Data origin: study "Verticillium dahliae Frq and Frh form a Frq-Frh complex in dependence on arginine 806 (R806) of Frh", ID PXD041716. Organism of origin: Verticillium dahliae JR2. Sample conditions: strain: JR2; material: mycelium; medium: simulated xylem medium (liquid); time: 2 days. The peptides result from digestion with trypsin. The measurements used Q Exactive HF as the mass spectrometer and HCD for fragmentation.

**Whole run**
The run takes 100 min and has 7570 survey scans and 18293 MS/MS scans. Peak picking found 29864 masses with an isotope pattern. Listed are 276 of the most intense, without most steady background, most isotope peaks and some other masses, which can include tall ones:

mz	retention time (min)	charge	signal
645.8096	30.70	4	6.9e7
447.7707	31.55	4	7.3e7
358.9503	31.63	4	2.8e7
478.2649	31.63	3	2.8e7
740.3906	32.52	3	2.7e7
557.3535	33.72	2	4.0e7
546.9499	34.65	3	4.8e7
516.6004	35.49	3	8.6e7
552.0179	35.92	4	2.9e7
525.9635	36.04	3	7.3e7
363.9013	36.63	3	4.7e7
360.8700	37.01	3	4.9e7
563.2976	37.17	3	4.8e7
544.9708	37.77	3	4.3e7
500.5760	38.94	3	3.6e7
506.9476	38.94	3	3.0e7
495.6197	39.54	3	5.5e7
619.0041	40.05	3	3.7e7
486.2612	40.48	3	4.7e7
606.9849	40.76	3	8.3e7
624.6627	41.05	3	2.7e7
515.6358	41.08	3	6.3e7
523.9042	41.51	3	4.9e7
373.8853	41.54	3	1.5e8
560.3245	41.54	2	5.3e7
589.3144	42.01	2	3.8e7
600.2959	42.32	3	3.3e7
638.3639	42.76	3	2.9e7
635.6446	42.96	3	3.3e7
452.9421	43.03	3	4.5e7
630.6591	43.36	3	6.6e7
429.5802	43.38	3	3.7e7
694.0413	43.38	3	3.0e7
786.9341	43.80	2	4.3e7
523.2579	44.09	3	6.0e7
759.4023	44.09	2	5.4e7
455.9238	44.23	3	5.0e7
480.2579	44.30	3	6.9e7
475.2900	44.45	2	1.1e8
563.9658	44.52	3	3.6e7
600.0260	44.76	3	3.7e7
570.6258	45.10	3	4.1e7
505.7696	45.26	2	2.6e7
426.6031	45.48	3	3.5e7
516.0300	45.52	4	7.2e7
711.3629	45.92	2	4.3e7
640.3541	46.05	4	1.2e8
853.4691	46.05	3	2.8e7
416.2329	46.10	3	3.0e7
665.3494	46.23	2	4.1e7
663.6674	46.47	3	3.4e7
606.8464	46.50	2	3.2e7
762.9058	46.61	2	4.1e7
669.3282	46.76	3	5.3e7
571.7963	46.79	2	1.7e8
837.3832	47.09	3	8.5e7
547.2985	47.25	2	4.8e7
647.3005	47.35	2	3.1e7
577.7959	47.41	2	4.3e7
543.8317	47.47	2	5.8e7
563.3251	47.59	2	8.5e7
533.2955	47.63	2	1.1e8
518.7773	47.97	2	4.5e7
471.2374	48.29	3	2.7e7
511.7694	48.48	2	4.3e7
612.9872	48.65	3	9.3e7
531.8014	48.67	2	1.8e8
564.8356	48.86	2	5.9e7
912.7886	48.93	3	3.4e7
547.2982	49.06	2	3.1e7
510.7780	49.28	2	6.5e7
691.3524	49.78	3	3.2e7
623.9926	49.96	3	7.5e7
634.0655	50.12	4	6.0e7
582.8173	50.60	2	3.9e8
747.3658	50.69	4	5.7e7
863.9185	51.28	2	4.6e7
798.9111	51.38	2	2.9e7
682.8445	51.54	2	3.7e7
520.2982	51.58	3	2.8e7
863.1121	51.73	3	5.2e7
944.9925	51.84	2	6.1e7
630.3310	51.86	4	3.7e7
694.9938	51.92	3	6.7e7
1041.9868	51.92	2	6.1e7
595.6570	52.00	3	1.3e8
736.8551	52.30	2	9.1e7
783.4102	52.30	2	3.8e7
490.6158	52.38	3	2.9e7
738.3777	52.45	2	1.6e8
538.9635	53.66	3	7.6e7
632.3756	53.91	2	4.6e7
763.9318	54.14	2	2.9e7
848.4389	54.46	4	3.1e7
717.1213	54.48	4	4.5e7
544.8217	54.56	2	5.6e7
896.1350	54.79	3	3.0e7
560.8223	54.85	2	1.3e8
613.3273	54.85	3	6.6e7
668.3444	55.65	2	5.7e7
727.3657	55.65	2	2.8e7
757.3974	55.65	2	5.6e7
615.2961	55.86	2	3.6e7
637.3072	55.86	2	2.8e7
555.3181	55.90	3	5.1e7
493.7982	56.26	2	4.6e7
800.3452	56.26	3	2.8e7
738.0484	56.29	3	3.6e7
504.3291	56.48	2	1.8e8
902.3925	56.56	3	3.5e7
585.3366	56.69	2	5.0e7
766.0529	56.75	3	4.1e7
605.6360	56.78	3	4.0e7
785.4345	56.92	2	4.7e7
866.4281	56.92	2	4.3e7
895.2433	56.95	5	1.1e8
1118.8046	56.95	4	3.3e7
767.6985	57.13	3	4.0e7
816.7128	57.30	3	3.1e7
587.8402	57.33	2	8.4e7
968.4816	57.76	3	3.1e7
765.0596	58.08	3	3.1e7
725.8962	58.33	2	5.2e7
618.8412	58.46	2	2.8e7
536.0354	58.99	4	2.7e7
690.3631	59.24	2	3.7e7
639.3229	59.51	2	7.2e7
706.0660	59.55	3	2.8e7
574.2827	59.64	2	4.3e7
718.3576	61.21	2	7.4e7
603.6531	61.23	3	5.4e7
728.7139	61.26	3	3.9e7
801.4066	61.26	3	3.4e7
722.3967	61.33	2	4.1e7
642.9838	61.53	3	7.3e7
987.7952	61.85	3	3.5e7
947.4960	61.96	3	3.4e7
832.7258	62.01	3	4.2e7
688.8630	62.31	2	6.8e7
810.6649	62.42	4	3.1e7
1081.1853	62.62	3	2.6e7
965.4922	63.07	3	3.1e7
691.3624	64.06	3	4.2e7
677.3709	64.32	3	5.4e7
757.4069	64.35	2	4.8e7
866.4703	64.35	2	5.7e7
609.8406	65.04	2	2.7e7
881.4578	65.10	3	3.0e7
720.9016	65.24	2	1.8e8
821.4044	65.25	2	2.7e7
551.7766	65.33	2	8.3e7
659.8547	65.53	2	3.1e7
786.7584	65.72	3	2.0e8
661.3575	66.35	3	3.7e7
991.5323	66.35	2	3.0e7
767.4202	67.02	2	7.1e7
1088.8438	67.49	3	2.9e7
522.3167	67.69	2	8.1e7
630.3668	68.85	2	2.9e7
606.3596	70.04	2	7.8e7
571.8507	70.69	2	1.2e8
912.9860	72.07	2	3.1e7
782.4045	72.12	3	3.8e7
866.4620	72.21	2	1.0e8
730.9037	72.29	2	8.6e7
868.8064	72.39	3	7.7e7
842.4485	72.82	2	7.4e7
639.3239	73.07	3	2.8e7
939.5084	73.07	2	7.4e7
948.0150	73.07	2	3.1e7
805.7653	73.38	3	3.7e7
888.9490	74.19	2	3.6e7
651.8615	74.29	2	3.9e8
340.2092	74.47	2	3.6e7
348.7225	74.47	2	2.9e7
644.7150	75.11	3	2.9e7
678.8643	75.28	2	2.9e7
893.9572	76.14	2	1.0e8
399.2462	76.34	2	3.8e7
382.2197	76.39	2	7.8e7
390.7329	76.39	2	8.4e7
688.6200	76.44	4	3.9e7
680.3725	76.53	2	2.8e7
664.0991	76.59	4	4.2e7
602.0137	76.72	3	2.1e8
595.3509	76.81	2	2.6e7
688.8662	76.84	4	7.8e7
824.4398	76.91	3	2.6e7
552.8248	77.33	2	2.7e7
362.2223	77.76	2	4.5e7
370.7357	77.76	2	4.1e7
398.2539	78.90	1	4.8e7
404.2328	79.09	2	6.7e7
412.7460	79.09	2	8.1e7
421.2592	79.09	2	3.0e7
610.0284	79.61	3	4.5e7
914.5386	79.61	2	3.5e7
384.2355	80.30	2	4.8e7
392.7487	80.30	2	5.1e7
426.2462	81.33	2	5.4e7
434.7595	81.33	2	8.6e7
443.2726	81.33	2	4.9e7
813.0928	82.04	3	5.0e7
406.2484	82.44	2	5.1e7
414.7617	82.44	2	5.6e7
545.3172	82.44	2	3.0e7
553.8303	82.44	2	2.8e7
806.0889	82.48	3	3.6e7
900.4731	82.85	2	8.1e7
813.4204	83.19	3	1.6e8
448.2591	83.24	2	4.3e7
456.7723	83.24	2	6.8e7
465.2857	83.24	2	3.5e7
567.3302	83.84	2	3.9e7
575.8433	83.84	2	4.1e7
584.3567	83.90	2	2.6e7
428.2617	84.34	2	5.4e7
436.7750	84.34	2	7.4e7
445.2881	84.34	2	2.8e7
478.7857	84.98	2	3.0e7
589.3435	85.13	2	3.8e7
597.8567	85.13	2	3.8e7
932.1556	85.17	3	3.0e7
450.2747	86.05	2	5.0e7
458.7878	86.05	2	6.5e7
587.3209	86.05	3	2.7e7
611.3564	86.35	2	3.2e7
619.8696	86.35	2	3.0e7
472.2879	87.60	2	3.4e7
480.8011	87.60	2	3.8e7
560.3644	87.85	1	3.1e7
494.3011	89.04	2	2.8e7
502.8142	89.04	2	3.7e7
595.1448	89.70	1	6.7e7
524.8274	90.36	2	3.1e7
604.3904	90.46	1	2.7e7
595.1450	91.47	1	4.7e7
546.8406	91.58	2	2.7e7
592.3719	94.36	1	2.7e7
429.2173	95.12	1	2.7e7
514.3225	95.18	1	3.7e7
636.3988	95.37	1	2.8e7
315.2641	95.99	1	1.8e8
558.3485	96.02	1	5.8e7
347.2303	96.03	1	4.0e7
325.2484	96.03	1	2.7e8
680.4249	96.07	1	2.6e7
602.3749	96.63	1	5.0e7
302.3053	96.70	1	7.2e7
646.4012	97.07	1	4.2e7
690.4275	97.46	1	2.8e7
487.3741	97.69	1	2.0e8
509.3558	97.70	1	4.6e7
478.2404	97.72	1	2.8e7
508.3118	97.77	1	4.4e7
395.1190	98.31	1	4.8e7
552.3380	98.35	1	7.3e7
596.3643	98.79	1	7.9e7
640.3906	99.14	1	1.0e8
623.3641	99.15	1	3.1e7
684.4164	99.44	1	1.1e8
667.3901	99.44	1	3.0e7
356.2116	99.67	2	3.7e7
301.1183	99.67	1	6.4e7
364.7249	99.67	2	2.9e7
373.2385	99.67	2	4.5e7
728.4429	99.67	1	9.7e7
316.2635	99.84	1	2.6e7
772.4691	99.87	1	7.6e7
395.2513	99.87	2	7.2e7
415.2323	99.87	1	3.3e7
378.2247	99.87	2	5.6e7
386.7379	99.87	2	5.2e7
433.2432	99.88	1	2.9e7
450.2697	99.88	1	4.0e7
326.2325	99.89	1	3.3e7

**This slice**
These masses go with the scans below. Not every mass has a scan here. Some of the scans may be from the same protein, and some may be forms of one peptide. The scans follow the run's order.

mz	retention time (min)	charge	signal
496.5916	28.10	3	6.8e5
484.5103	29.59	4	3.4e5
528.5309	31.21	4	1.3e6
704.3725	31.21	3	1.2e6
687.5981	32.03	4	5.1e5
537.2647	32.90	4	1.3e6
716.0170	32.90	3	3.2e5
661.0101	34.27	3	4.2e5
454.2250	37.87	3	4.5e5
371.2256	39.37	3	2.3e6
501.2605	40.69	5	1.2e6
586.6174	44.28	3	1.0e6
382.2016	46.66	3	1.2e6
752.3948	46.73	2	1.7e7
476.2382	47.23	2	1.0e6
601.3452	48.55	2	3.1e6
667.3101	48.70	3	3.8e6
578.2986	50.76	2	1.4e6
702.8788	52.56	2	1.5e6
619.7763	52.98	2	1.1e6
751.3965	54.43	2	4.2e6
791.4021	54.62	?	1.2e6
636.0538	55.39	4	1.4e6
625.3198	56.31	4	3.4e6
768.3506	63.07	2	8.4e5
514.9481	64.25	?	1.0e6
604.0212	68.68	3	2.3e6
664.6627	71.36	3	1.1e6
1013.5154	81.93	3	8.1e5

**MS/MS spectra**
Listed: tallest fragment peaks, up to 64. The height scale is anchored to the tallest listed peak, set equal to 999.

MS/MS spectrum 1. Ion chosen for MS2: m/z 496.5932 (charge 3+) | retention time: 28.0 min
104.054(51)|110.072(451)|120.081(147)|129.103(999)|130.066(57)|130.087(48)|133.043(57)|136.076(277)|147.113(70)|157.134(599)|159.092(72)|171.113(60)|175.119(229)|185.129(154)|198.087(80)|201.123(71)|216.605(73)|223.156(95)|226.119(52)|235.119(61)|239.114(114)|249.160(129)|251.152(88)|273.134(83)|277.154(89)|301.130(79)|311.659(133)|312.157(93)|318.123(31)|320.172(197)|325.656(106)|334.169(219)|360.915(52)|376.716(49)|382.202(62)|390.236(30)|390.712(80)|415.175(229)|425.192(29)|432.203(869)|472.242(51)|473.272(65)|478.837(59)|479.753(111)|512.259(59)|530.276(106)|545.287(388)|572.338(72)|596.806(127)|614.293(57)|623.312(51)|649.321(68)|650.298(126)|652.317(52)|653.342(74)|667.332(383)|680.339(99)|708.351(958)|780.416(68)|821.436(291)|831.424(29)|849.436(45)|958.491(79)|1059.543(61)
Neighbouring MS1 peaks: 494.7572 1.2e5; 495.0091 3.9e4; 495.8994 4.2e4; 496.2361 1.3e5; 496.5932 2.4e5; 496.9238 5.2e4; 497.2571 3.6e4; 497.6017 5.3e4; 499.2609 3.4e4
Proposed peptides:
1. KNWTHIYIPC(+57.02)R: 99%
Ions assigned:
ion	m/z
y5	708.351
y3	432.203
Imm-H	110.072
y4	545.287
b5	667.332
y6	821.436
Imm-Y	136.076
y3-NH3	415.175
y1	175.119
b5^2+	334.169
int. IY-CO	249.160
b5-NH3	650.298
int. TH	239.114
y7^2+	479.753
b4	530.276
b5-NH3^2+	325.656
y10^2+	680.339
int. HI-CO	223.156
int. IY	277.154
int. HI	251.152
int. NW-CO	273.134
b6^2+	390.712
int. NW	301.130
y7	958.491
y3^2+	216.605
Imm-W	159.092
b6	780.416
b5-H2O	649.321
b6-NH3^2+	382.202
y8	1059.543
b4-H2O	512.259
Imm-C(cam)	133.043
b2-NH3	226.119
y9^2+	623.312
b7^2+	472.242
y2-NH3	318.123
int. WTH	425.192

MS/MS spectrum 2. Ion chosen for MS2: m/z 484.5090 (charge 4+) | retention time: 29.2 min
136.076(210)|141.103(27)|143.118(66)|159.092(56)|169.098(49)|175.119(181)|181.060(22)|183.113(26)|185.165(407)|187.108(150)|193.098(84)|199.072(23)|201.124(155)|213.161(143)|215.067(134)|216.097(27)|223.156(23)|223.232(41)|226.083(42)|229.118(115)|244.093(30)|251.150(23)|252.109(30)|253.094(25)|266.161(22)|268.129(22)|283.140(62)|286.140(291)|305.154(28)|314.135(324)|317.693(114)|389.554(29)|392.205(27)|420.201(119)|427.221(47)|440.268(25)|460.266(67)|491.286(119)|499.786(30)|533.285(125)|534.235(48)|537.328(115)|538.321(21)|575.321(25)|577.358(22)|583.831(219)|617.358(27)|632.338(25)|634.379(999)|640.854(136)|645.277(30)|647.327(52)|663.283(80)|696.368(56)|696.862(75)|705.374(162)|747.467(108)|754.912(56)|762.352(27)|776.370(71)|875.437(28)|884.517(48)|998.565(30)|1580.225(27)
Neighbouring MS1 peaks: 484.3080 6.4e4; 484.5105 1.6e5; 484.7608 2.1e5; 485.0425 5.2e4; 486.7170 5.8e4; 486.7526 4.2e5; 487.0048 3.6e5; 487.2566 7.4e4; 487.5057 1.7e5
Proposed peptides:
1. (+42.01)-GDVLVENPANHIPPHKR: 99%
Ions assigned:
ion	m/z
y5	634.379
int. VL-CO	185.165
b3	314.135
a3	286.140
y10^2+	583.831
y1	175.119
y12^2+	705.374
int. VE-CO	201.124
int. VL	213.161
y11^2+	640.854
b2	215.067
int. PANHI	533.285
int. PANH	420.201
int. VE	229.118
y4	537.328
y5^2+	317.693
y6	747.467
y12-NH3^2+	696.862
int. PPHK	460.266
int. NPA	283.140
y13^2+	754.912
y12-H2O^2+	696.368
int. PA	169.098
y7	884.517
b4	427.221
int. EN-H2O	226.083
y8	998.565
int. NH	252.109
int. EN	244.093
y8^2+	499.786
y10^3+	389.554
int. PA-CO	141.103
y5-NH3	617.358
int. EN-CO	216.097
y11-NH3^2+	632.338
y10-NH3^2+	575.321
int. HI	251.150
int. HI-CO	223.156
int. HK	266.161

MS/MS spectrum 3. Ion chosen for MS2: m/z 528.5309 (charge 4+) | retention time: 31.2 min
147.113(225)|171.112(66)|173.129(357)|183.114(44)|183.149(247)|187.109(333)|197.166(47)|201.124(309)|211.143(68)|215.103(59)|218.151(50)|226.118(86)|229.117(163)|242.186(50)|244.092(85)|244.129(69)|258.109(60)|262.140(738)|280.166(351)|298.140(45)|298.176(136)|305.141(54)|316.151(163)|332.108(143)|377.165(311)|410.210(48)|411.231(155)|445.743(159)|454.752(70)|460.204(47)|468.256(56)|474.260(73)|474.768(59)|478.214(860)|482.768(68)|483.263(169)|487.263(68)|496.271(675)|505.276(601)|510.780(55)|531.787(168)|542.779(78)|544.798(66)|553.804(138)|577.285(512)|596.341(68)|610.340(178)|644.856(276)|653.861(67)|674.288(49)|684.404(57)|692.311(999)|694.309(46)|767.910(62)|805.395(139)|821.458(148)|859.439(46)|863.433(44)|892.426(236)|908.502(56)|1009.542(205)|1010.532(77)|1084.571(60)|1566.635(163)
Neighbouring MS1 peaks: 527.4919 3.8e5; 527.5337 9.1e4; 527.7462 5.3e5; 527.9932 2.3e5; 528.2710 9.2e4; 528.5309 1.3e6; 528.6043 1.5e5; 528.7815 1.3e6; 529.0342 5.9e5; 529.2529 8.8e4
Proposed peptides:
1. KLSQGVAHSTPISLDVTDDK: 99%
Ions assigned:
ion	m/z
y6	692.311
y4	478.214
y2	262.140
b10-H2O^2+	496.271
b10^2+	505.276
y5	577.285
int. LS-CO	173.129
int. PIS-H2O	280.166
int. DV-CO	187.109
y3	377.165
int. LS	201.124
b13-H2O^2+	644.856
int. PI-CO	183.149
y8	892.426
y1	147.113
b10	1009.542
b12^2+	610.340
int. LD	229.117
int. SLD	316.151
b9-H2O^2+	445.743
b8^2+	411.231
b8	821.458
int. TDD	332.108
y7	805.395
b11^2+	553.804
int. PIS	298.176
y10-H2O^2+	542.779
b9^2+	454.752
y2-H2O	244.129
b6-NH3	596.341
int. PI	211.143
b13^2+	653.861
b11-H2O^2+	544.798
int. VA	171.112
b15^2+	767.910
int. DV	215.103
b7	684.404
b9	908.502
b2	242.186
y4-H2O	460.204
int. SLD-H2O	298.140
int. LS-H2O	183.114

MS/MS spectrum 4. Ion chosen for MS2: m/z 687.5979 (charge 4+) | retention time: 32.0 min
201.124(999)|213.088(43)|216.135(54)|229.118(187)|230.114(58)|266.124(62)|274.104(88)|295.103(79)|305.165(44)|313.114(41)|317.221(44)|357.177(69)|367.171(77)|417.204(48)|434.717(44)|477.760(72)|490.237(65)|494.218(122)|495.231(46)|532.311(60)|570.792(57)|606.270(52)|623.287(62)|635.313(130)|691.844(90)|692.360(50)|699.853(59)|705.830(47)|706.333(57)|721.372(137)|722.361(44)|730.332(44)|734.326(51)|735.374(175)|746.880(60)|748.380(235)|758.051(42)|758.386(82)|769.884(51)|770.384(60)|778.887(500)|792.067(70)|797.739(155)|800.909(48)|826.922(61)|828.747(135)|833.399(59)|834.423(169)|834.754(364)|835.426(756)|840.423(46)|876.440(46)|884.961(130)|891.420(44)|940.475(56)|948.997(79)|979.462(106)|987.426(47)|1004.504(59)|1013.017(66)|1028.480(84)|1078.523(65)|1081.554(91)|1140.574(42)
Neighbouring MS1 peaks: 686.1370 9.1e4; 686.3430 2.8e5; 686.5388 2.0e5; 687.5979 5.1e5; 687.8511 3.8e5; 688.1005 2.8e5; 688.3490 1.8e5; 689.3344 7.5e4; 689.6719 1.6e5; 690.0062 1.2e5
Proposed peptides:
1. DLQTQHQQVLSSLEADRHENTGLK: 99%
Ions assigned:
ion	m/z
a2	201.124
y15^2+	835.426
y14^2+	778.887
b2	229.118
y13^2+	735.374
y21^3+	797.739
y19^3+	721.372
y11^2+	635.313
y16^2+	884.961
b8	979.462
y19^2+	1081.554
y12^2+	691.844
y17^2+	948.997
int. TQH	367.171
y8^2+	477.760
b3	357.177
y18^2+	1013.017
b8^2+	490.237
b9	1078.523
int. QH	266.124
y15-NH3^2+	826.922
y14-NH3^2+	770.384
y5	532.311
y18-NH3^2+	1004.504
b7-H2O	833.399
int. QT	230.114
y10^2+	570.792
y17-NH3^2+	940.475
y14-H2O^2+	769.884
b7-H2O^2+	417.204
y22^3+	840.423
int. QTQH	495.231
y16-NH3^2+	876.440
y3	317.221
y10	1140.574

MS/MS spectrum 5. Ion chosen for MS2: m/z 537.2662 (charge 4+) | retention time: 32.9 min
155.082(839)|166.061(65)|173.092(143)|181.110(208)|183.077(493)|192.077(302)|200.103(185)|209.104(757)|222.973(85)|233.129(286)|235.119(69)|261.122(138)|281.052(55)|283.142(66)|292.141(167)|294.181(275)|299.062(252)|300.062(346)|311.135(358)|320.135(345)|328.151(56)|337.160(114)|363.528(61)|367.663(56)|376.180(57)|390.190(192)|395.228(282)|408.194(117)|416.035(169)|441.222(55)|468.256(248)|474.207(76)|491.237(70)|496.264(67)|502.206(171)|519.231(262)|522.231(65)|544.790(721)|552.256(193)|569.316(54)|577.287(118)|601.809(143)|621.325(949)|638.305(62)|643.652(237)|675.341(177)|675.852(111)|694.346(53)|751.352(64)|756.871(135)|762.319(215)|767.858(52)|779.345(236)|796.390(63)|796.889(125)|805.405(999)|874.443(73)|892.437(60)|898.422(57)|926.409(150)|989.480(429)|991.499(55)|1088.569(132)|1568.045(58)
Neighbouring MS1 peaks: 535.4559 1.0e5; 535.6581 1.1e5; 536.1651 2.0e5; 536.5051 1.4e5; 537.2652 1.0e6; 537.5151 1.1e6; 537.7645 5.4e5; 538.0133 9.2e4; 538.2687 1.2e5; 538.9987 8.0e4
Proposed peptides:
1. EAQAHPYFNPVRDPETFK: 99%
Ions assigned:
ion	m/z
y13^2+	805.405
y5	621.325
int. AH	209.104
y9^2+	544.790
b2-H2O	183.077
b3-H2O	311.135
int. PY-CO	233.129
y3	395.228
y2	294.181
b5-H2O	519.231
int. PVRD	468.256
b7-H2O	779.345
int. AH-CO	181.110
int. AQ	200.103
y11^2+	675.341
b8-H2O	926.409
y10^2+	601.809
a2	173.092
int. PY	261.122
y12^2+	756.871
y9	1088.569
y13-NH3^2+	796.889
int. QAH	337.160
y7-H2O	874.443
int. HP	235.119
y8^2+	496.264
int. PYFN	522.231
y13-H2O^2+	796.390
y9^3+	363.528
int. PET	328.151
int. PVRDPE	694.346

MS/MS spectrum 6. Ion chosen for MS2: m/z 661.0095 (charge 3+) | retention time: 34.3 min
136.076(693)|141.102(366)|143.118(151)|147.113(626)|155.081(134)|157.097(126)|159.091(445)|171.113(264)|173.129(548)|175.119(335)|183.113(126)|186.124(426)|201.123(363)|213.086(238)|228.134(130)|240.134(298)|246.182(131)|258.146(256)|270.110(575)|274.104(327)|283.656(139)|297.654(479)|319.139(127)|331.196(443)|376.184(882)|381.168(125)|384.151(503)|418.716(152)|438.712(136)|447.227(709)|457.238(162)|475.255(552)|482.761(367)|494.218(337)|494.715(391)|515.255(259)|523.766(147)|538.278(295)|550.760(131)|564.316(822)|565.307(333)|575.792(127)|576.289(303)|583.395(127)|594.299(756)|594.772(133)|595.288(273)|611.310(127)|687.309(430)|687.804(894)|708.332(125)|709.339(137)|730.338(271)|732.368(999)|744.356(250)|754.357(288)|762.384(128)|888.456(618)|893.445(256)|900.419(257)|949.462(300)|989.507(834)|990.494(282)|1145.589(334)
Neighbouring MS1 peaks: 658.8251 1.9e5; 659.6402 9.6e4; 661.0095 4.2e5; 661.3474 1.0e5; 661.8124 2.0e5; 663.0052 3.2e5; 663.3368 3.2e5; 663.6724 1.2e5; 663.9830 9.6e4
Proposed peptides:
1. KAEGAHLEGVTGVAWVGGDK: 99%
Ions assigned:
ion	m/z
y7	732.368
y4	376.184
y10	989.507
b6	594.299
b9^2+	447.227
y1	147.113
y9	888.456
y5	475.255
b6^2+	297.654
Imm-W	159.091
y12	1145.589
b6-H2O	576.289
int. GVT-H2O	240.134
b11-H2O^2+	538.278
int. GVT	258.146
b9	893.445
b5	457.238
b8^2+	418.716
b9-NH3^2+	438.712
int. GVA	228.134
b12^2+	575.792
b2-NH3	183.113

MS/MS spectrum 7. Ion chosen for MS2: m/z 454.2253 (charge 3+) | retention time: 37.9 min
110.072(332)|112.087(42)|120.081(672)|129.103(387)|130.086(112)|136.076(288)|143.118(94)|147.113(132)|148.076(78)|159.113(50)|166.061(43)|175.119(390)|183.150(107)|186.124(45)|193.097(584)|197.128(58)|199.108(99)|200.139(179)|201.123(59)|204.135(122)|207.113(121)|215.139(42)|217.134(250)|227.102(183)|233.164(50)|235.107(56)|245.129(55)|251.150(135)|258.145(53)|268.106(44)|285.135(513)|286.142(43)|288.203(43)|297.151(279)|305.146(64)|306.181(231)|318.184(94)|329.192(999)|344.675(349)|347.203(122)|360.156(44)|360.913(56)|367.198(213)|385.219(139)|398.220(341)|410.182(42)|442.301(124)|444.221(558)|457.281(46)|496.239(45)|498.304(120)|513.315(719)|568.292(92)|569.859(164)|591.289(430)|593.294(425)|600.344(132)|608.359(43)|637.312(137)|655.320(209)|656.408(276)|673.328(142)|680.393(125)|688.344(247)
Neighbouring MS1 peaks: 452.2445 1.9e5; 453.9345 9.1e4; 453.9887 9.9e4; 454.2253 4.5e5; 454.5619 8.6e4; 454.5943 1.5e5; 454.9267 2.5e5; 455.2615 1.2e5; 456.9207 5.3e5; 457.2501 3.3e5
Proposed peptides:
1. FHLSTSPFDGPR: 99%
Ions assigned:
ion	m/z
y3	329.192
Imm-F	120.081
y4	444.221
b2	285.135
y5	591.289
y1	175.119
y6^2+	344.675
b3	398.220
Imm-H	110.072
int. PF-CO	217.134
y6	688.344
b6-H2O	655.320
b6	673.328
int. HL	251.150
b5-H2O	568.292
int. LS	201.123
int. PF	245.129
int. PFD	360.156
int. TSP	286.142
Imm-R-NH3	112.087

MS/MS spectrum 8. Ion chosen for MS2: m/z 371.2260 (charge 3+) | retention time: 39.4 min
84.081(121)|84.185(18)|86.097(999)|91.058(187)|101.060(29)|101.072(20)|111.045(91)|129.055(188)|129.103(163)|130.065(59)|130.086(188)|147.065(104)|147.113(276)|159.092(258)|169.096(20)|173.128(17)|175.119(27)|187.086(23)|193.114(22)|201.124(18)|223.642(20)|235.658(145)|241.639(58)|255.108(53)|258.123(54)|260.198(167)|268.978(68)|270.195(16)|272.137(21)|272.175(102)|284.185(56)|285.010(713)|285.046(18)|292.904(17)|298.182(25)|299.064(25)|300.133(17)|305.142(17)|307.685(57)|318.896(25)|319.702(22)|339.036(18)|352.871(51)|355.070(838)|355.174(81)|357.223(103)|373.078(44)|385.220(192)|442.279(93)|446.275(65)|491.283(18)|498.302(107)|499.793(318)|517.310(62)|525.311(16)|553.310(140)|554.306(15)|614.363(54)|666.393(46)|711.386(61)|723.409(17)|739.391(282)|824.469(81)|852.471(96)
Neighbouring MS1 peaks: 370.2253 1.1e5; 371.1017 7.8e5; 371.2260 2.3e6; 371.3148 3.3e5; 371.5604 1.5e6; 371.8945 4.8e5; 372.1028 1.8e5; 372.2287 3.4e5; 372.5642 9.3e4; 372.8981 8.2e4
Proposed peptides:
1. IDRLPAWIK: 99%
Ions assigned:
ion	m/z
Imm-L/I	86.097
y8^2+	499.793
y1	147.113
Imm-W	159.092
b3	385.220
y1-NH3	130.086
y2	260.198
y1-H2O	129.103
Imm-K-NH3	84.081
b4	498.302
a3	357.223
b7	852.471
y7^2+	442.279
int. PAW	355.174
y3	446.275
y4	517.310
y5^2+	307.685
int. AW	258.123
y5	614.363
b6	666.393
b5^2+	298.182
b3^2+	193.114
int. DR	272.137
y3^2+	223.642
int. PA	169.096
y8-NH3^2+	491.283
a2	201.124
int. RL	270.195

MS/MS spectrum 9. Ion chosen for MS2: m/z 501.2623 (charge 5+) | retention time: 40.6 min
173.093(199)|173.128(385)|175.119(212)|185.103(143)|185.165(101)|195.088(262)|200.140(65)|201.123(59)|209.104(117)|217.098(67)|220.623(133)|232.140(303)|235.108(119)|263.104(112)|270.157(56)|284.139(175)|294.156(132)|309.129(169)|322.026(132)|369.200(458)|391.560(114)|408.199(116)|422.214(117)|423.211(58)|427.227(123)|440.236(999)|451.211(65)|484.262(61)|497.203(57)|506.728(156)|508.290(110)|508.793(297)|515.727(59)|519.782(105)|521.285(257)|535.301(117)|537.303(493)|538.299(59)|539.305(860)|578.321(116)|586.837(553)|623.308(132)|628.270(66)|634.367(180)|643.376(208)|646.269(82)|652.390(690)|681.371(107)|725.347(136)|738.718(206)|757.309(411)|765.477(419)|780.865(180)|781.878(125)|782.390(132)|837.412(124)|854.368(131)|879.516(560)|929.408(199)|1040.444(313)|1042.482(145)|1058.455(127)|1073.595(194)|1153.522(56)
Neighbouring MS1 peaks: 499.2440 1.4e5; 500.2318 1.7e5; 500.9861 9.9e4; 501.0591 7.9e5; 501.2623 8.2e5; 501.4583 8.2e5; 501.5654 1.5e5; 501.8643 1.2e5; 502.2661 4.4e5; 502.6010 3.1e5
Proposed peptides:
1. SAEGDTSREPWIVGHNLLVAHGR selected as M+1: 99%
Ions assigned:
ion	m/z
y4	440.236
y5	539.305
y6	652.390
y8	879.516
y11^2+	586.837
y10^2+	537.303
y3	369.200
y7	765.477
y2	232.140
y9^2+	508.793
int. GH	195.088
y1	175.119
y12^2+	643.376
y20^3+	738.718
y10	1073.595
int. PW	284.139
int. GHN	309.129
y3^2+	185.103
y4^2+	220.623
int. VGH	294.156
int. GHNL	422.214
int. AH	209.104
y11-NH3^2+	578.321
int. VGHN	408.199
y11^3+	391.560
y18^3+	681.371
b10^2+	515.727
y4-NH3	423.211
y5^2+	270.157

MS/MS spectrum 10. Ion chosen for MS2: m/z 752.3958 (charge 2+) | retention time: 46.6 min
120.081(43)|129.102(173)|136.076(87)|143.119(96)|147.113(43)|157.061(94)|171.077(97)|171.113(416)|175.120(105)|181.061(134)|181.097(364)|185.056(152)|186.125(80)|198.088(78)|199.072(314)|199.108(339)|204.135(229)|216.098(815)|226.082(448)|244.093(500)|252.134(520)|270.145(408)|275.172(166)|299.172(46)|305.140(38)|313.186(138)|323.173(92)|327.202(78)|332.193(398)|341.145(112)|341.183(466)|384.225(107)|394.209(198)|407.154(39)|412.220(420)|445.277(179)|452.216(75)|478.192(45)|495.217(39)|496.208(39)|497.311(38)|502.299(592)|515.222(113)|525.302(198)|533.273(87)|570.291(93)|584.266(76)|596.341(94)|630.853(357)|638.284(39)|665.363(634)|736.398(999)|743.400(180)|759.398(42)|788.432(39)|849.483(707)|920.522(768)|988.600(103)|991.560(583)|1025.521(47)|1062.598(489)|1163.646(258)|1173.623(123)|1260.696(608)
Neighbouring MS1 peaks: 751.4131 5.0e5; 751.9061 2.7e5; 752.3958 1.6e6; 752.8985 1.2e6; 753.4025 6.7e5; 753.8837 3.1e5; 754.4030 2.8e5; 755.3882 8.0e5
Proposed peptides: not identified

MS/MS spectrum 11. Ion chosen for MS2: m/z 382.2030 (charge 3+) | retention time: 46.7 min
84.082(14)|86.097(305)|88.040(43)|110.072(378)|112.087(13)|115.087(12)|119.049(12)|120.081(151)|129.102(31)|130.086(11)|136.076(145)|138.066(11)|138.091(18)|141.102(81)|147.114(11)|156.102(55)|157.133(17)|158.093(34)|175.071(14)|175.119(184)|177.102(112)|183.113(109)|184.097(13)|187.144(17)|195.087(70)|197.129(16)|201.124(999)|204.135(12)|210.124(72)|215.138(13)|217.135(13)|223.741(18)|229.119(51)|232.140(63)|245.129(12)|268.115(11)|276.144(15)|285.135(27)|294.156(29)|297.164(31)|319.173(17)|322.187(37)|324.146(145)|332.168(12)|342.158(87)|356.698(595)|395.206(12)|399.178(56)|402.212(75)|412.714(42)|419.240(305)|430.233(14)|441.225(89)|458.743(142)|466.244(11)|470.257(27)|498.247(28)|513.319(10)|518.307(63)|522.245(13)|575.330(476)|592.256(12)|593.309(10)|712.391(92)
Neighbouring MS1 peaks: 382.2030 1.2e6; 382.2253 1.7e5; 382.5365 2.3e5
Proposed peptides:
1. DLGFHGVPFR: 99%
Ions assigned:
ion	m/z
a2	201.124
y6^2+	356.698
y5	575.330
Imm-H	110.072
Imm-L/I	86.097
y3	419.240
y1	175.119
Imm-F	120.081
y8^2+	458.743
y6	712.391
int. FHGV	441.225
int. GFH	342.158
y3-NH3	402.212
y3^2+	210.124
int. HG	195.087
y4	518.307
int. GFHG	399.178
b2	229.119
a1	88.040
y2	322.187
y1-NH3	158.093
int. HGV	294.156
int. FH	285.135
int. VP	197.129
y7^2+	430.233
int. PF-CO	217.135
Imm-R-NH3	112.087
int. PF	245.129

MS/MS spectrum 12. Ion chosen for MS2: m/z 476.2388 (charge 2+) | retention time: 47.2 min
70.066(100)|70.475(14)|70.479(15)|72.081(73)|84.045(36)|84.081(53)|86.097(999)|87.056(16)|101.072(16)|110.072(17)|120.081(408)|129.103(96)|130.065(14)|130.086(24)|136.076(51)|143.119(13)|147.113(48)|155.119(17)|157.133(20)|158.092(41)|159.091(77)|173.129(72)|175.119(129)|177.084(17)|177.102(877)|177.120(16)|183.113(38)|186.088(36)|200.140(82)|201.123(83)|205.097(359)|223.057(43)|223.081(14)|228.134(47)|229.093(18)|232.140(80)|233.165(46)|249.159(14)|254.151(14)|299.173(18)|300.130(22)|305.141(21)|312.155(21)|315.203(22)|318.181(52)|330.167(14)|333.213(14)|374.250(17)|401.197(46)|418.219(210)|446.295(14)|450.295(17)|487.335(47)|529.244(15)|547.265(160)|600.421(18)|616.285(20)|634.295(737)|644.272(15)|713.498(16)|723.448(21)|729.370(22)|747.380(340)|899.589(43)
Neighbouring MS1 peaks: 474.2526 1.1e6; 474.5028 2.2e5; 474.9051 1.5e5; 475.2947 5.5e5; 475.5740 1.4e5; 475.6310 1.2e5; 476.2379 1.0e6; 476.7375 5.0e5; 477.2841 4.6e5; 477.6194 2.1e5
Proposed peptides:
1. GFLSEWGR: 99%
Ions assigned:
ion	m/z
Imm-L/I	86.097
a2	177.102
y5	634.295
Imm-F	120.081
b2	205.097
y6	747.380
y3	418.219
y4	547.265
y1	175.119
int. LS	201.123
y2	232.140
Imm-W	159.091
int. LS-CO	173.129
b3	318.181
y3-NH3	401.197
y1-NH3	158.092
int. LS-H2O	183.113
Imm-E-H2O	84.045
y6-H2O	729.370
int. LSE-H2O	312.155
y5-H2O	616.285
int. LSE	330.167

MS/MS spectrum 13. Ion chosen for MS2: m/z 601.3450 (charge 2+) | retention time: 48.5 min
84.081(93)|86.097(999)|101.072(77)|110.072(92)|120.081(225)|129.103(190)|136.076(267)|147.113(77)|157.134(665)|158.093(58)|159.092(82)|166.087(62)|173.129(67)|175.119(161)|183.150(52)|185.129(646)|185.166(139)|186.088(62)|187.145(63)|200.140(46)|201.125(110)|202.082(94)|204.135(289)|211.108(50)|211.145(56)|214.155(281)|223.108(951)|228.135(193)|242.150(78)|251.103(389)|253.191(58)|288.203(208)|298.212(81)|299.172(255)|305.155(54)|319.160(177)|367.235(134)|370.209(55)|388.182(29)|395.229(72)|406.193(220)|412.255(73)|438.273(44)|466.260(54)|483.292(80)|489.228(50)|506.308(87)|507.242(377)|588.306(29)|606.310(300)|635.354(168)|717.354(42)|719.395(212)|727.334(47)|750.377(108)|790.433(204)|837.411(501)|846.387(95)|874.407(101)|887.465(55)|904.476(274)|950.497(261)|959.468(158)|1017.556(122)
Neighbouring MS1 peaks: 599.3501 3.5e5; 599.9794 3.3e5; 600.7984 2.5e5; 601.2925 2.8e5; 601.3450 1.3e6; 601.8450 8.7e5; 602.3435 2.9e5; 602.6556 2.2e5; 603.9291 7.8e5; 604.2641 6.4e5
Proposed peptides:
1. ALLNALVTSN(+0.98)GK: 99%
Ions assigned:
ion	m/z
Imm-L/I	86.097
a2	157.134
b2	185.129
y5	507.242
y6	606.310
y2	204.135
y9	904.476
int. LNA	299.172
y4	406.193
y7	719.395
y8	790.433
int. LN	228.135
y1-H2O	129.103
y3	319.160
y10	1017.556
int. VT	201.125
Imm-K-NH3	84.081
b3	298.212
b5	483.292
y1	147.113
b4	412.255
b4-NH3	395.229
int. VT-CO	173.129
int. NA	186.088
int. NA-CO	158.093
y5-H2O	489.228
int. LN-CO	200.140
y4-H2O	388.182

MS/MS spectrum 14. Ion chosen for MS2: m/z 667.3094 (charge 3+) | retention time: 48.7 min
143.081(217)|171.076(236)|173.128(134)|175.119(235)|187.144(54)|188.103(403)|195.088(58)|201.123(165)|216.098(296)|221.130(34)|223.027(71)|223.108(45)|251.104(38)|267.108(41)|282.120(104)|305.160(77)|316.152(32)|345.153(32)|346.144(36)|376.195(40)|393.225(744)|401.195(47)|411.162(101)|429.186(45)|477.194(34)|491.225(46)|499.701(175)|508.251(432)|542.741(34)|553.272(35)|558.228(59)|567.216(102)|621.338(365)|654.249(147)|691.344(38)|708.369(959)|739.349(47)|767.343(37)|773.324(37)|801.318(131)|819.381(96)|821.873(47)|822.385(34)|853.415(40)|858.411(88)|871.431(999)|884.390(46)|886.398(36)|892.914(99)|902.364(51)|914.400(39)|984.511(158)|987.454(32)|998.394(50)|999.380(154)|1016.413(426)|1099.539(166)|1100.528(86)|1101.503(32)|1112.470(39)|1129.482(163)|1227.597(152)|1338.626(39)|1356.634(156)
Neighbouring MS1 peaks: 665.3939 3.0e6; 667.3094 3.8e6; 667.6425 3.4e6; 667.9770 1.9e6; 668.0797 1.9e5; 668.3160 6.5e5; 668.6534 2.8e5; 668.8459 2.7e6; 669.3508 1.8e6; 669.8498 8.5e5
Proposed peptides:
1. NTFSGHEQDIYSLDFAR: 99%
Ions assigned:
ion	m/z
y7	871.431
y6	708.369
y3	393.225
y4	508.251
b9	1016.413
a2	188.103
y5	621.338
b2	216.098
y1	175.119
b9-H2O^2+	499.701
y9	1099.539
int. SL	201.123
b10	1129.482
y8	984.511
y11	1356.634
b9-NH3	999.380
y10	1227.597
int. SL-CO	173.128
int. SGH	282.120
int. SGHE	411.162
y15^2+	892.914
y14^2+	819.381
int. GH	195.088
b9-H2O	998.394
y15-NH3^2+	884.390
y4-NH3	491.225
int. FSGH	429.186
int. YS-CO	223.108
int. HE	267.108
y3-NH3	376.195
y7-H2O	853.415
b10-NH3	1112.470
y11-H2O	1338.626
int. YS	251.104
y6-NH3	691.344
b7	773.324
y13-NH3^2+	767.343
b3-NH3	346.144
b3-H2O	345.153
a10	1101.503
int. SLD	316.152

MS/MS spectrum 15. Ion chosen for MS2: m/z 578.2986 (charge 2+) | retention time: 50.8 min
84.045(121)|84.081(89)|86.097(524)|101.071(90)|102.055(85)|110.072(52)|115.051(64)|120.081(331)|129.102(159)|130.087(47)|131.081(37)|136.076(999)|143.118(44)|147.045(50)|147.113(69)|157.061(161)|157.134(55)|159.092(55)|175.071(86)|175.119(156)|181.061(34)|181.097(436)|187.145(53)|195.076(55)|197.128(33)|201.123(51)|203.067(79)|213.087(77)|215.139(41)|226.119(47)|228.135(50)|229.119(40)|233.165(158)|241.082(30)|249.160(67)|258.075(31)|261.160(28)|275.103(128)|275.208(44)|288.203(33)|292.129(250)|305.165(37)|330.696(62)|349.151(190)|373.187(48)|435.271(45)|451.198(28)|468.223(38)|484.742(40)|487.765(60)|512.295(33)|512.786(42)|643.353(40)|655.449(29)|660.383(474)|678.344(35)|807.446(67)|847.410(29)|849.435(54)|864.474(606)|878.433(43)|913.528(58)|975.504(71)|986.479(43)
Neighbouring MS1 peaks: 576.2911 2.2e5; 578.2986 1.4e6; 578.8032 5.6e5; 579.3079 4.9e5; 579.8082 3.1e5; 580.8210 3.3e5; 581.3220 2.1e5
Proposed peptides:
1. YQGFPQFIR: 99%
Ions assigned:
ion	m/z
Imm-Y	136.076
y7	864.474
Imm-L/I	86.097
y5	660.383
Imm-F	120.081
b2	292.129
b3	349.151
int. FI-CO	233.165
y1	175.119
b2-NH3	275.103
Imm-Q-NH3	84.045
Imm-Q	101.071
y8-NH3	975.504
y6	807.446
y5^2+	330.696
int. FPQ	373.187
int. PQ	226.119
y3	435.271
y5-NH3	643.353
y2	288.203
int. FI	261.160

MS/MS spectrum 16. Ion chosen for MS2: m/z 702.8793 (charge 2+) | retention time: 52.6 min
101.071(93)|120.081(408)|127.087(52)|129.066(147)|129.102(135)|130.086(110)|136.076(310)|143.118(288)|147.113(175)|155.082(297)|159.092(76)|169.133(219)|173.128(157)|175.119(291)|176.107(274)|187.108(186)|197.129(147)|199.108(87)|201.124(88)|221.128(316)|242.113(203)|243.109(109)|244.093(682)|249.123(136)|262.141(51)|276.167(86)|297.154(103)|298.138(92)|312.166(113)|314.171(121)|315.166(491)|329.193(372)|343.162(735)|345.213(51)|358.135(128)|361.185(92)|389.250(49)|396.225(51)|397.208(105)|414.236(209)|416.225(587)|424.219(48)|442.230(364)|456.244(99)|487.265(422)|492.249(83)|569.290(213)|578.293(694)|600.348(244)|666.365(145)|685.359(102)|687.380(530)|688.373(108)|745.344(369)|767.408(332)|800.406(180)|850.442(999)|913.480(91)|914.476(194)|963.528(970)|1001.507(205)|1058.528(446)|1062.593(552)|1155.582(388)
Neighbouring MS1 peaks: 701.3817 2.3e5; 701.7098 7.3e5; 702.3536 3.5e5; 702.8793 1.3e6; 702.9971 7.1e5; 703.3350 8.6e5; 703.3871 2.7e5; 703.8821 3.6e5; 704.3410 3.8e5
Proposed peptides:
1. GADVVIYSLASPGR: 99%
Ions assigned:
ion	m/z
y8	850.442
y9	963.528
b4	343.162
b3	244.093
y4	416.225
y10	1062.593
y7	687.380
a4	315.166
y5	487.265
y3	329.193
b5	442.230
Imm-Y	136.076
int. PG	155.082
y1	175.119
y6	600.348
a5	414.236
int. SPG	242.113
int. SL-CO	173.128
b2	129.066
int. DVV	314.171
y3-NH3	312.166
a2	101.071
int. SL	201.124
int. PG-CO	127.087
b5-H2O	424.219

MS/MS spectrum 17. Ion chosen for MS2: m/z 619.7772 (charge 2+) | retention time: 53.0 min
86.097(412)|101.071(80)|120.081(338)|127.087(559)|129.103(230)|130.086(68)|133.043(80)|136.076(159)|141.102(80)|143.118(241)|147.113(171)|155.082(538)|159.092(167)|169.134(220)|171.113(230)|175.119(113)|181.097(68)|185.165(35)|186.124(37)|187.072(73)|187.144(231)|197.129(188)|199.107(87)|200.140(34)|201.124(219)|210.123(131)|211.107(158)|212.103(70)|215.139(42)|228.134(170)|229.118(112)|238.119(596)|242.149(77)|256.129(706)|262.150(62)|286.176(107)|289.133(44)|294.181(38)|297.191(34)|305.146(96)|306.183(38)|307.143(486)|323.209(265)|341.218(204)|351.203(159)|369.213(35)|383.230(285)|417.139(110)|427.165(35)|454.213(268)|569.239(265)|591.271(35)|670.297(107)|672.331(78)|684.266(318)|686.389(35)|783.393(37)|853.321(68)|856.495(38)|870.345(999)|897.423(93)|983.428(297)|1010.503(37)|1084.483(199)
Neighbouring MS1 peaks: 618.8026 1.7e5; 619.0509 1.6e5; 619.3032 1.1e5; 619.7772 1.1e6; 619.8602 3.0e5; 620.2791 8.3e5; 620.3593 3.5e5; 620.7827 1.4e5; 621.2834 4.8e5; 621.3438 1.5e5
Proposed peptides:
1. GPTIWDDFC(+57.02)K: 99%
Ions assigned:
ion	m/z
y6	870.345
b3	256.129
b3-H2O	238.119
a2	127.087
b2	155.082
y2	307.143
Imm-L/I	86.097
Imm-F	120.081
y5	684.266
y7	983.428
y3	454.213
y4	569.239
int. TI-CO	187.144
int. PT-CO	171.113
y1-H2O	129.103
a4	341.218
y8	1084.483
int. TI-H2O	197.129
y1	147.113
a3	228.134
Imm-W	159.092
b4-H2O	351.203
int. WDD	417.139
int. PT	199.107
Imm-C(cam)	133.043
y6-NH3	853.321
int. PT-H2O	181.097
y1-NH3	130.086
y2-H2O	289.133
int. TI	215.139
y9^2+	591.271
b4	369.213
y6-NH3^2+	427.165

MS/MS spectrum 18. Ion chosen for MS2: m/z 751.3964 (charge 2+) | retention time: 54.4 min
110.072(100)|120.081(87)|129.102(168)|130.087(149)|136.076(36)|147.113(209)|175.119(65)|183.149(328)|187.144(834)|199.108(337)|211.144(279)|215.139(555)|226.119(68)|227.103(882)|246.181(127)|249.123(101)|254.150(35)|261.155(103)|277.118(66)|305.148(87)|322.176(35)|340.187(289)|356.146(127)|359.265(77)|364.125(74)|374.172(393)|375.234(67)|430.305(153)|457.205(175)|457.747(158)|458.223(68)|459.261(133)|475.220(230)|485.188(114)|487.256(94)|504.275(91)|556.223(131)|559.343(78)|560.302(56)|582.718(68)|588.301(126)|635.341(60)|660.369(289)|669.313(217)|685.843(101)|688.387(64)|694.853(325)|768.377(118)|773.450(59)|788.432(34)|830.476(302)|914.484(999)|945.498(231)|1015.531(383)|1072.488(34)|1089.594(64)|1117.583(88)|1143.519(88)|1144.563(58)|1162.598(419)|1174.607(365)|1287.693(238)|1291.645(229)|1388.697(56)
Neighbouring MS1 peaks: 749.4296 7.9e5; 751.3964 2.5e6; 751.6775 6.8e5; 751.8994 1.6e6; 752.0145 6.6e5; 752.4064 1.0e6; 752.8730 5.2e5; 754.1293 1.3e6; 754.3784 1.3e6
Proposed peptides:
1. LPEFTPEEEALVK: 99%
Ions assigned:
ion	m/z
y8	914.484
int. PE	227.103
y10	1162.598
int. PEF	374.172
y9	1015.531
int. TP	199.108
a2	183.149
y12^2+	694.853
b3	340.187
b2	211.144
int. PEFT	475.220
y11	1291.645
int. PEEEAL	669.313
y1	147.113
y1-H2O	129.102
y8^2+	457.747
y4	430.305
y1-NH3	130.087
a4	459.261
int. PEEEA	556.223
y2	246.181
int. PEE	356.146
b5	588.301
int. PEEE	485.188
int. FT	249.123
y12-H2O^2+	685.843
b4	487.256
b10	1143.519
Imm-F	120.081
y5	559.343
y3	359.265
int. EF	277.118
y6	688.387
y12	1388.697
b3-H2O	322.176
b9	1072.488

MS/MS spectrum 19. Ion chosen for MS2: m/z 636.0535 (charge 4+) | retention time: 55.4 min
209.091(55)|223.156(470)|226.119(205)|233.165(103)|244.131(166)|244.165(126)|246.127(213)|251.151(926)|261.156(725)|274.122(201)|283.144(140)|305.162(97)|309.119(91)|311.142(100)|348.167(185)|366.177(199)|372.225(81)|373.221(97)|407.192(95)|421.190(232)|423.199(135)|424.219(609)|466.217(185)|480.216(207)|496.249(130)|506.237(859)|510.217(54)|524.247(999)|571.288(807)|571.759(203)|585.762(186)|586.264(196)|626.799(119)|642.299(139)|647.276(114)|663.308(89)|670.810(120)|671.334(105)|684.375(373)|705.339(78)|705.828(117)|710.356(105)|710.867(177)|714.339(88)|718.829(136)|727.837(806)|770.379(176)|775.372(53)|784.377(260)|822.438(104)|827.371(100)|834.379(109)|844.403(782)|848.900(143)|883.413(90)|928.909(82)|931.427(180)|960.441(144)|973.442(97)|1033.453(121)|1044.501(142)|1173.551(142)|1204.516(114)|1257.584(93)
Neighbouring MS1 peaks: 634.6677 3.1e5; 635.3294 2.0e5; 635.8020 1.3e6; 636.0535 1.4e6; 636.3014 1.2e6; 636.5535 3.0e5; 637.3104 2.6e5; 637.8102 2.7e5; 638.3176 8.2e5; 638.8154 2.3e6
Proposed peptides:
1. HLDGTPPAEDHLGNLEC(+57.02)LFYNK selected as M+1: 99%
Ions assigned:
ion	m/z
b5	524.247
b2	251.151
b5-H2O	506.237
y4	571.288
b14^2+	727.837
y6	844.403
y2	261.156
y3	424.219
a2	223.156
y5	684.375
b15^2+	784.377
int. C(+57.02)LF	421.190
int. C(+57.02)L-CO	246.127
int. C(+57.02)L	274.122
b3	366.177
b11^2+ isotope	586.264
b11^2+	585.762
b3-H2O	348.167
y2-NH3	244.131
y16^2+	960.441
b16^2+	848.900
b12^2+	642.299
b14-H2O^2+	718.829
b4	423.199
a5	496.249
b10	1033.453
b13^2+	670.810
int. PPAEDH	647.276
y6-NH3	827.371
y7	973.442
y3-NH3	407.192
y10	1257.584
int. PAEDHL	663.308
b17^2+	928.909
int. PPAED	510.217
b15-H2O^2+	775.372

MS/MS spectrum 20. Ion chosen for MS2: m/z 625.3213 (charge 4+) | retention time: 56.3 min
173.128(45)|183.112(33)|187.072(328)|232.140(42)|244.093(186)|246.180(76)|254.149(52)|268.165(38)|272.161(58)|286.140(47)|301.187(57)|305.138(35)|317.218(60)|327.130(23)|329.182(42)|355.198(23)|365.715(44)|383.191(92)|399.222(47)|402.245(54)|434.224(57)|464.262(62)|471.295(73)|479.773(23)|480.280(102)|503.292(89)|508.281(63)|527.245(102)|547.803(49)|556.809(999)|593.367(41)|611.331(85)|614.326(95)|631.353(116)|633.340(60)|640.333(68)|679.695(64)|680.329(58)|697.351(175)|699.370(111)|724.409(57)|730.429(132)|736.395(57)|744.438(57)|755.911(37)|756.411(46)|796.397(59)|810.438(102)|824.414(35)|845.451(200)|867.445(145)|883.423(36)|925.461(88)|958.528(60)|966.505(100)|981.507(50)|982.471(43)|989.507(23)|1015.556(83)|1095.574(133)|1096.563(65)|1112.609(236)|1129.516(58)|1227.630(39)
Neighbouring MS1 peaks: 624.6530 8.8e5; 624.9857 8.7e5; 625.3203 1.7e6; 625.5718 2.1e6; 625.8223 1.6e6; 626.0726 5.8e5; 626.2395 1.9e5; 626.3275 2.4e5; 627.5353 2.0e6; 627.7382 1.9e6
Proposed peptides:
1. DAGITVM(+57.02)NEIGLDPGIDHLYAVK: 25%
2. (+57.02)-DAGITVMNEIGLDPGIDHLYAVK: 15%
3. DAGITVMNE(+57.02)IGLDPGIDHLYAVK: 10%
4. something unlisted: 50%
Positional isomers that this scan does not fully resolve.
Ions assigned, taking the likeliest candidate:
ion	m/z
y10^2+	556.809
b2	187.072
y10	1112.609
y7	845.451
b3	244.093
y10-NH3	1095.574
y6	730.429
y13^2+	699.370
y4	480.280
y11^2+	614.326
int. GLDP	383.191
y9	1015.556
y2	246.180
y9^2+	508.281
y3	317.218
y8	958.528
int. GIT	272.161
int. GIT-H2O	254.149
y10-H2O^2+	547.803
int. GLD	286.140
int. IGLD	399.222
y14^2+ isotope	756.411
y6^2+	365.715
y5	593.367
y11	1227.630
int. PGI	268.165
y14^2+	755.911
y8^2+	479.773

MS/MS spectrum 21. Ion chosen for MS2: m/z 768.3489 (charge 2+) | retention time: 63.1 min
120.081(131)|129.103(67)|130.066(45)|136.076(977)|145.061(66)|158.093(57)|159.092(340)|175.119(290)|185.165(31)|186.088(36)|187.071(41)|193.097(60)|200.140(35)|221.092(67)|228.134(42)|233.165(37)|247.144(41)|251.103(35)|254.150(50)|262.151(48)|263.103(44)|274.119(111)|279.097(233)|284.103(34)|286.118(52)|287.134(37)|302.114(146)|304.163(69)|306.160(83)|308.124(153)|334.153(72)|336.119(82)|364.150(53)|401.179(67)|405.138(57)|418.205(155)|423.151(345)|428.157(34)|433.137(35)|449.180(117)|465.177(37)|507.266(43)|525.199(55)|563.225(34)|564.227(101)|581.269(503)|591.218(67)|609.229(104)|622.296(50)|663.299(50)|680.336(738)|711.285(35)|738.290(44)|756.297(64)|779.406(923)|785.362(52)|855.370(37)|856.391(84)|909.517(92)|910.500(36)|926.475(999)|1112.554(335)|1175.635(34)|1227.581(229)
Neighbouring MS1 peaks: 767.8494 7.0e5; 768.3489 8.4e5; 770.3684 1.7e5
Proposed peptides:
1. SGYDWFVVYNER selected as M+1: 99%
Ions assigned:
ion	m/z
y7	926.475
Imm-Y	136.076
y6	779.406
y5	680.336
y4	581.269
b4	423.151
Imm-W	159.092
y8	1112.554
y1	175.119
int. YD	279.097
y9	1227.581
y3	418.205
b3	308.124
int. DW	302.114
Imm-F	120.081
int. DWF	449.180
int. DW-CO	274.119
b5	609.229
int. WF-CO	306.160
int. GYD	336.119
int. WF	334.153
y2	304.163
int. GY	221.092
y3-NH3	401.179
b5-H2O	591.218
b2	145.061
b6	756.297
int. GY-CO	193.097
b4-H2O	405.138
y1-NH3	158.093
b6-H2O	738.290
int. FV	247.144
b7	855.370
int. YDW	465.177
y2-NH3	287.134
int. YD-CO	251.103

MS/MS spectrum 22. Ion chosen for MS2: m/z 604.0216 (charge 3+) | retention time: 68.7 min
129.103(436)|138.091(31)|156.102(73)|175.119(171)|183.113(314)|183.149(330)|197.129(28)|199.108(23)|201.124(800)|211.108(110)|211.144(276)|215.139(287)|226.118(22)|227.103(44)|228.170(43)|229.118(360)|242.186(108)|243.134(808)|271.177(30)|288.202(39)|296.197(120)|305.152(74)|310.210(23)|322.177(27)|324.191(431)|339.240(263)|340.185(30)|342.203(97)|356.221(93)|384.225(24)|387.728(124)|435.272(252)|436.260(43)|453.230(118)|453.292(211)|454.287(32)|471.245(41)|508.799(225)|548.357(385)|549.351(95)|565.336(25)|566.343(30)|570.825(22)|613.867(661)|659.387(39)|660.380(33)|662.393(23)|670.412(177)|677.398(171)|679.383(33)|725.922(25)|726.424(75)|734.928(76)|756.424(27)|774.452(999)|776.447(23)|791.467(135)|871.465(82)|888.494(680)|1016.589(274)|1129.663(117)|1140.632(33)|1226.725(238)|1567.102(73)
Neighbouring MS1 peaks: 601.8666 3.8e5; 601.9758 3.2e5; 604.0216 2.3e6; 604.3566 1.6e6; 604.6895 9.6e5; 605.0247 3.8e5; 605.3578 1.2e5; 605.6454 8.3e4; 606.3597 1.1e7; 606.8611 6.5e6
Proposed peptides:
1. EVIELPLKNPELFLR: 99%
Ions assigned:
ion	m/z
y6	774.452
int. IE	243.134
a2	201.124
y7	888.494
y10^2+	613.867
b3-H2O	324.191
y4	548.357
b2	229.118
int. LP-CO	183.149
int. IE-CO	215.139
int. LP	211.144
y8	1016.589
int. PLK	339.240
y3	435.272
y10	1226.725
y8^2+	508.799
y11^2+	670.412
y1	175.119
y5	677.398
y13^2+	791.467
y6^2+	387.728
b4-H2O	453.230
y9	1129.663
b2-H2O	211.108
int. LK	242.186
b3	342.203
int. IEL	356.221
y7-NH3	871.465
y12^2+	734.928
y12-NH3^2+	726.424
int. PE	227.103
b4	471.245
y2	288.202
y5-H2O	659.387
b12-H2O^2+	679.383
int. ELP	340.185
y2-NH3	271.177
int. ELP-H2O	322.177
y12-H2O^2+	725.922
y9^2+	565.336
int. PE-CO	199.108
b7-H2O	776.447

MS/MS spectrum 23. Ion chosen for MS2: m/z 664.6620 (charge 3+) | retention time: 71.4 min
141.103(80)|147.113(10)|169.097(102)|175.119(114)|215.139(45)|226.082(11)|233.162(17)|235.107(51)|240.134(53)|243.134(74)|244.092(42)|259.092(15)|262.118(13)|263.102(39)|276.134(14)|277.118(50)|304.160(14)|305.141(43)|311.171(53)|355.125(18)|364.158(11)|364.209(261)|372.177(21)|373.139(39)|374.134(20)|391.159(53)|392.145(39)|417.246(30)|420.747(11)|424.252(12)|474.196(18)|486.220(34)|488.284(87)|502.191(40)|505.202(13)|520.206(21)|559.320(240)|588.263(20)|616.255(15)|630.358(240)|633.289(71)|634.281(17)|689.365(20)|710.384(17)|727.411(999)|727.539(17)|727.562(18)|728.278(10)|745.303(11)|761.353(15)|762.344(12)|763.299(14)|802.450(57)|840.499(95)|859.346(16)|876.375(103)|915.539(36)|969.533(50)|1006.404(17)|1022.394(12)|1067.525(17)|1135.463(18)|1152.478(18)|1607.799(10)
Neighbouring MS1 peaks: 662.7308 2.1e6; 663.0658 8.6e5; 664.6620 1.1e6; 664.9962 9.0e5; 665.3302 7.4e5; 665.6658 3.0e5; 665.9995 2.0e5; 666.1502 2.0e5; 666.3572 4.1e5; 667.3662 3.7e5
Proposed peptides:
1. IEENFQDFELPAAALER: 99%
Ions assigned:
ion	m/z
y7	727.411
y7^2+	364.209
y5	559.320
y6	630.358
y1	175.119
b7	876.375
int. PA	169.097
y8	840.499
y4	488.284
int. PA-CO	141.103
b2	243.134
b5	633.289
int. PAAA	311.171
int. ENF	391.159
int. PAA	240.134
int. DF-CO	235.107
y9	969.533
int. FE	277.118
a2	215.139
int. EN	244.092
int. DFE	392.145
int. DF	263.102
b4	486.220
y3	417.246
int. EENF	520.206
b3	372.177
int. DFE-H2O	374.134
b9	1152.478
b9-NH3	1135.463
y7-NH3	710.384
b7-NH3	859.346
b6	761.353
int. EE	259.092
y2	304.160
int. FQ	276.134
int. NFQD	505.202
int. NF	262.118
int. EN-H2O	226.082
y8^2+	420.747

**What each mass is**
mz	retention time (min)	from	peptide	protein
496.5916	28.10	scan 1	KNWTHIYIPC(+57.02)R	1,4-alpha-glucan-branching enzyme (A0A2J8DY59)
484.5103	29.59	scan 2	(+42.01)-GDVLVENPANHIPPHKR	26S proteasome regulatory subunit 6B homolog (A0A2J8D1C0)
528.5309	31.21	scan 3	KLSQGVAHSTPISLDVTDDK	Saccharopine dehydrogenase [NADP(+), L-glutamate-forming] (A0A2J8FL64)
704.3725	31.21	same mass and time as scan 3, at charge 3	KLSQGVAHSTPISLDVTDDK	Saccharopine dehydrogenase [NADP(+), L-glutamate-forming] (A0A2J8FL64)
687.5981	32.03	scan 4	DLQTQHQQVLSSLEADRHENTGLK	EF hand domain-containing protein (A0A2J8FRU8)
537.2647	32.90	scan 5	EAQAHPYFNPVRDPETFK	Casein kinase II subunit alpha (A0A2J8C5T4)
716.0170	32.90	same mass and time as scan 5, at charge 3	EAQAHPYFNPVRDPETFK	Casein kinase II subunit alpha (A0A2J8C5T4)
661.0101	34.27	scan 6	KAEGAHLEGVTGVAWVGGDK	Anaphase-promoting complex subunit 4 WD40 domain-containing protein (A0AA44WPJ1)
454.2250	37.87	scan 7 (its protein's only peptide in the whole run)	FHLSTSPFDGPR	beta-galactosidase (A0A2J8E2R5) (rests on one peptide)
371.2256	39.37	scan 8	IDRLPAWIK	1,4-alpha-glucan-branching enzyme (A0A2J8DY59)
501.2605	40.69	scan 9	SAEGDTSREPWIVGHNLLVAHGR selected as M+1	beta-glucosidase (A0A2J8ER79)
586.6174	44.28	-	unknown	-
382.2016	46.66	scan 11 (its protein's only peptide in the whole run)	DLGFHGVPFR	FACT complex subunit (A0A2J8BXP5) (rests on one peptide)
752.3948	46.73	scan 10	unknown	-
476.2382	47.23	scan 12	GFLSEWGR	dihydroorotase (A0A2J8CJX2)
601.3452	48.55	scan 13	ALLNALVTSN(+0.98)GK	dihydroorotase (A0A2J8CJX2)
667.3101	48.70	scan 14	NTFSGHEQDIYSLDFAR	Transcriptional repressor Tup1 N-terminal domain-containing protein (A0A2J8DQN5)
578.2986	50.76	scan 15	YQGFPQFIR	Saccharopine dehydrogenase [NADP(+), L-glutamate-forming] (A0A2J8FL64)
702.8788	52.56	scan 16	GADVVIYSLASPGR	Anaphase-promoting complex subunit 4 WD40 domain-containing protein (A0AA44WPJ1)
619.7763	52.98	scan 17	GPTIWDDFC(+57.02)K	beta-glucosidase (A0A2J8ER79)
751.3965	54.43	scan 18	LPEFTPEEEALVK	beta-glucosidase (A0A2J8ER79)
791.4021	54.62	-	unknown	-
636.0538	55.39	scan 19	HLDGTPPAEDHLGNLEC(+57.02)LFYNK selected as M+1	beta-glucosidase (A0A2J8ER79)
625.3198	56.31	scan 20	DAGITVM(+57.02)NEIGLDPGIDHLYAVK (only a guess)	Saccharopine dehydrogenase [NADP(+), L-glutamate-forming] (A0A2J8FL64), if the peptide is right
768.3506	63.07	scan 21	SGYDWFVVYNER selected as M+1	Transcriptional repressor Tup1 N-terminal domain-containing protein (A0A2J8DQN5)
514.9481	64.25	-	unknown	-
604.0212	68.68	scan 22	EVIELPLKNPELFLR	AAA+ ATPase domain-containing protein (A0A2J8FDP9)
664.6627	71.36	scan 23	IEENFQDFELPAAALER	NADP-dependent oxidoreductase domain-containing protein (A0A2J8D0Q7)
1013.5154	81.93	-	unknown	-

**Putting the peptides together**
- Scans 1 and 8: 2 peptides of 1,4-alpha-glucan-branching enzyme (BJF96_g6249, A0A2J8DY59). These scans cover residues 154-162 and 683-693 of its 708 residues.
- Scans 3 and 15: 2 peptides of Saccharopine dehydrogenase [NADP(+), L-glutamate-forming] (BJF96_g1439, A0A2J8FL64). These scans cover residues 41-60 and 248-256 of its 447 residues. Scan 20 may belong here too.
- Scans 6 and 16: 2 peptides of Anaphase-promoting complex subunit 4 WD40 domain-containing protein (BJF96_g1531, A0AA44WPJ1). These scans cover residues 556-569 and 572-591 of its 610 residues.
- Scans 9, 17, 18 and 19: 4 peptides of beta-glucosidase (BJF96_g4595, A0A2J8ER79). These scans cover residues 28-37, 191-213, 285-297 and 315-336 of its 476 residues.
- Scans 12 and 13: 2 peptides of dihydroorotase (BJF96_g4470, A0A2J8CJX2). These scans cover residues 227-238 and 298-305 of its 352 residues.
- Scans 14 and 21: 2 peptides of Transcriptional repressor Tup1 N-terminal domain-containing protein (BJF96_g4614, A0A2J8DQN5). These scans cover residues 295-306 and 405-421 of its 625 residues.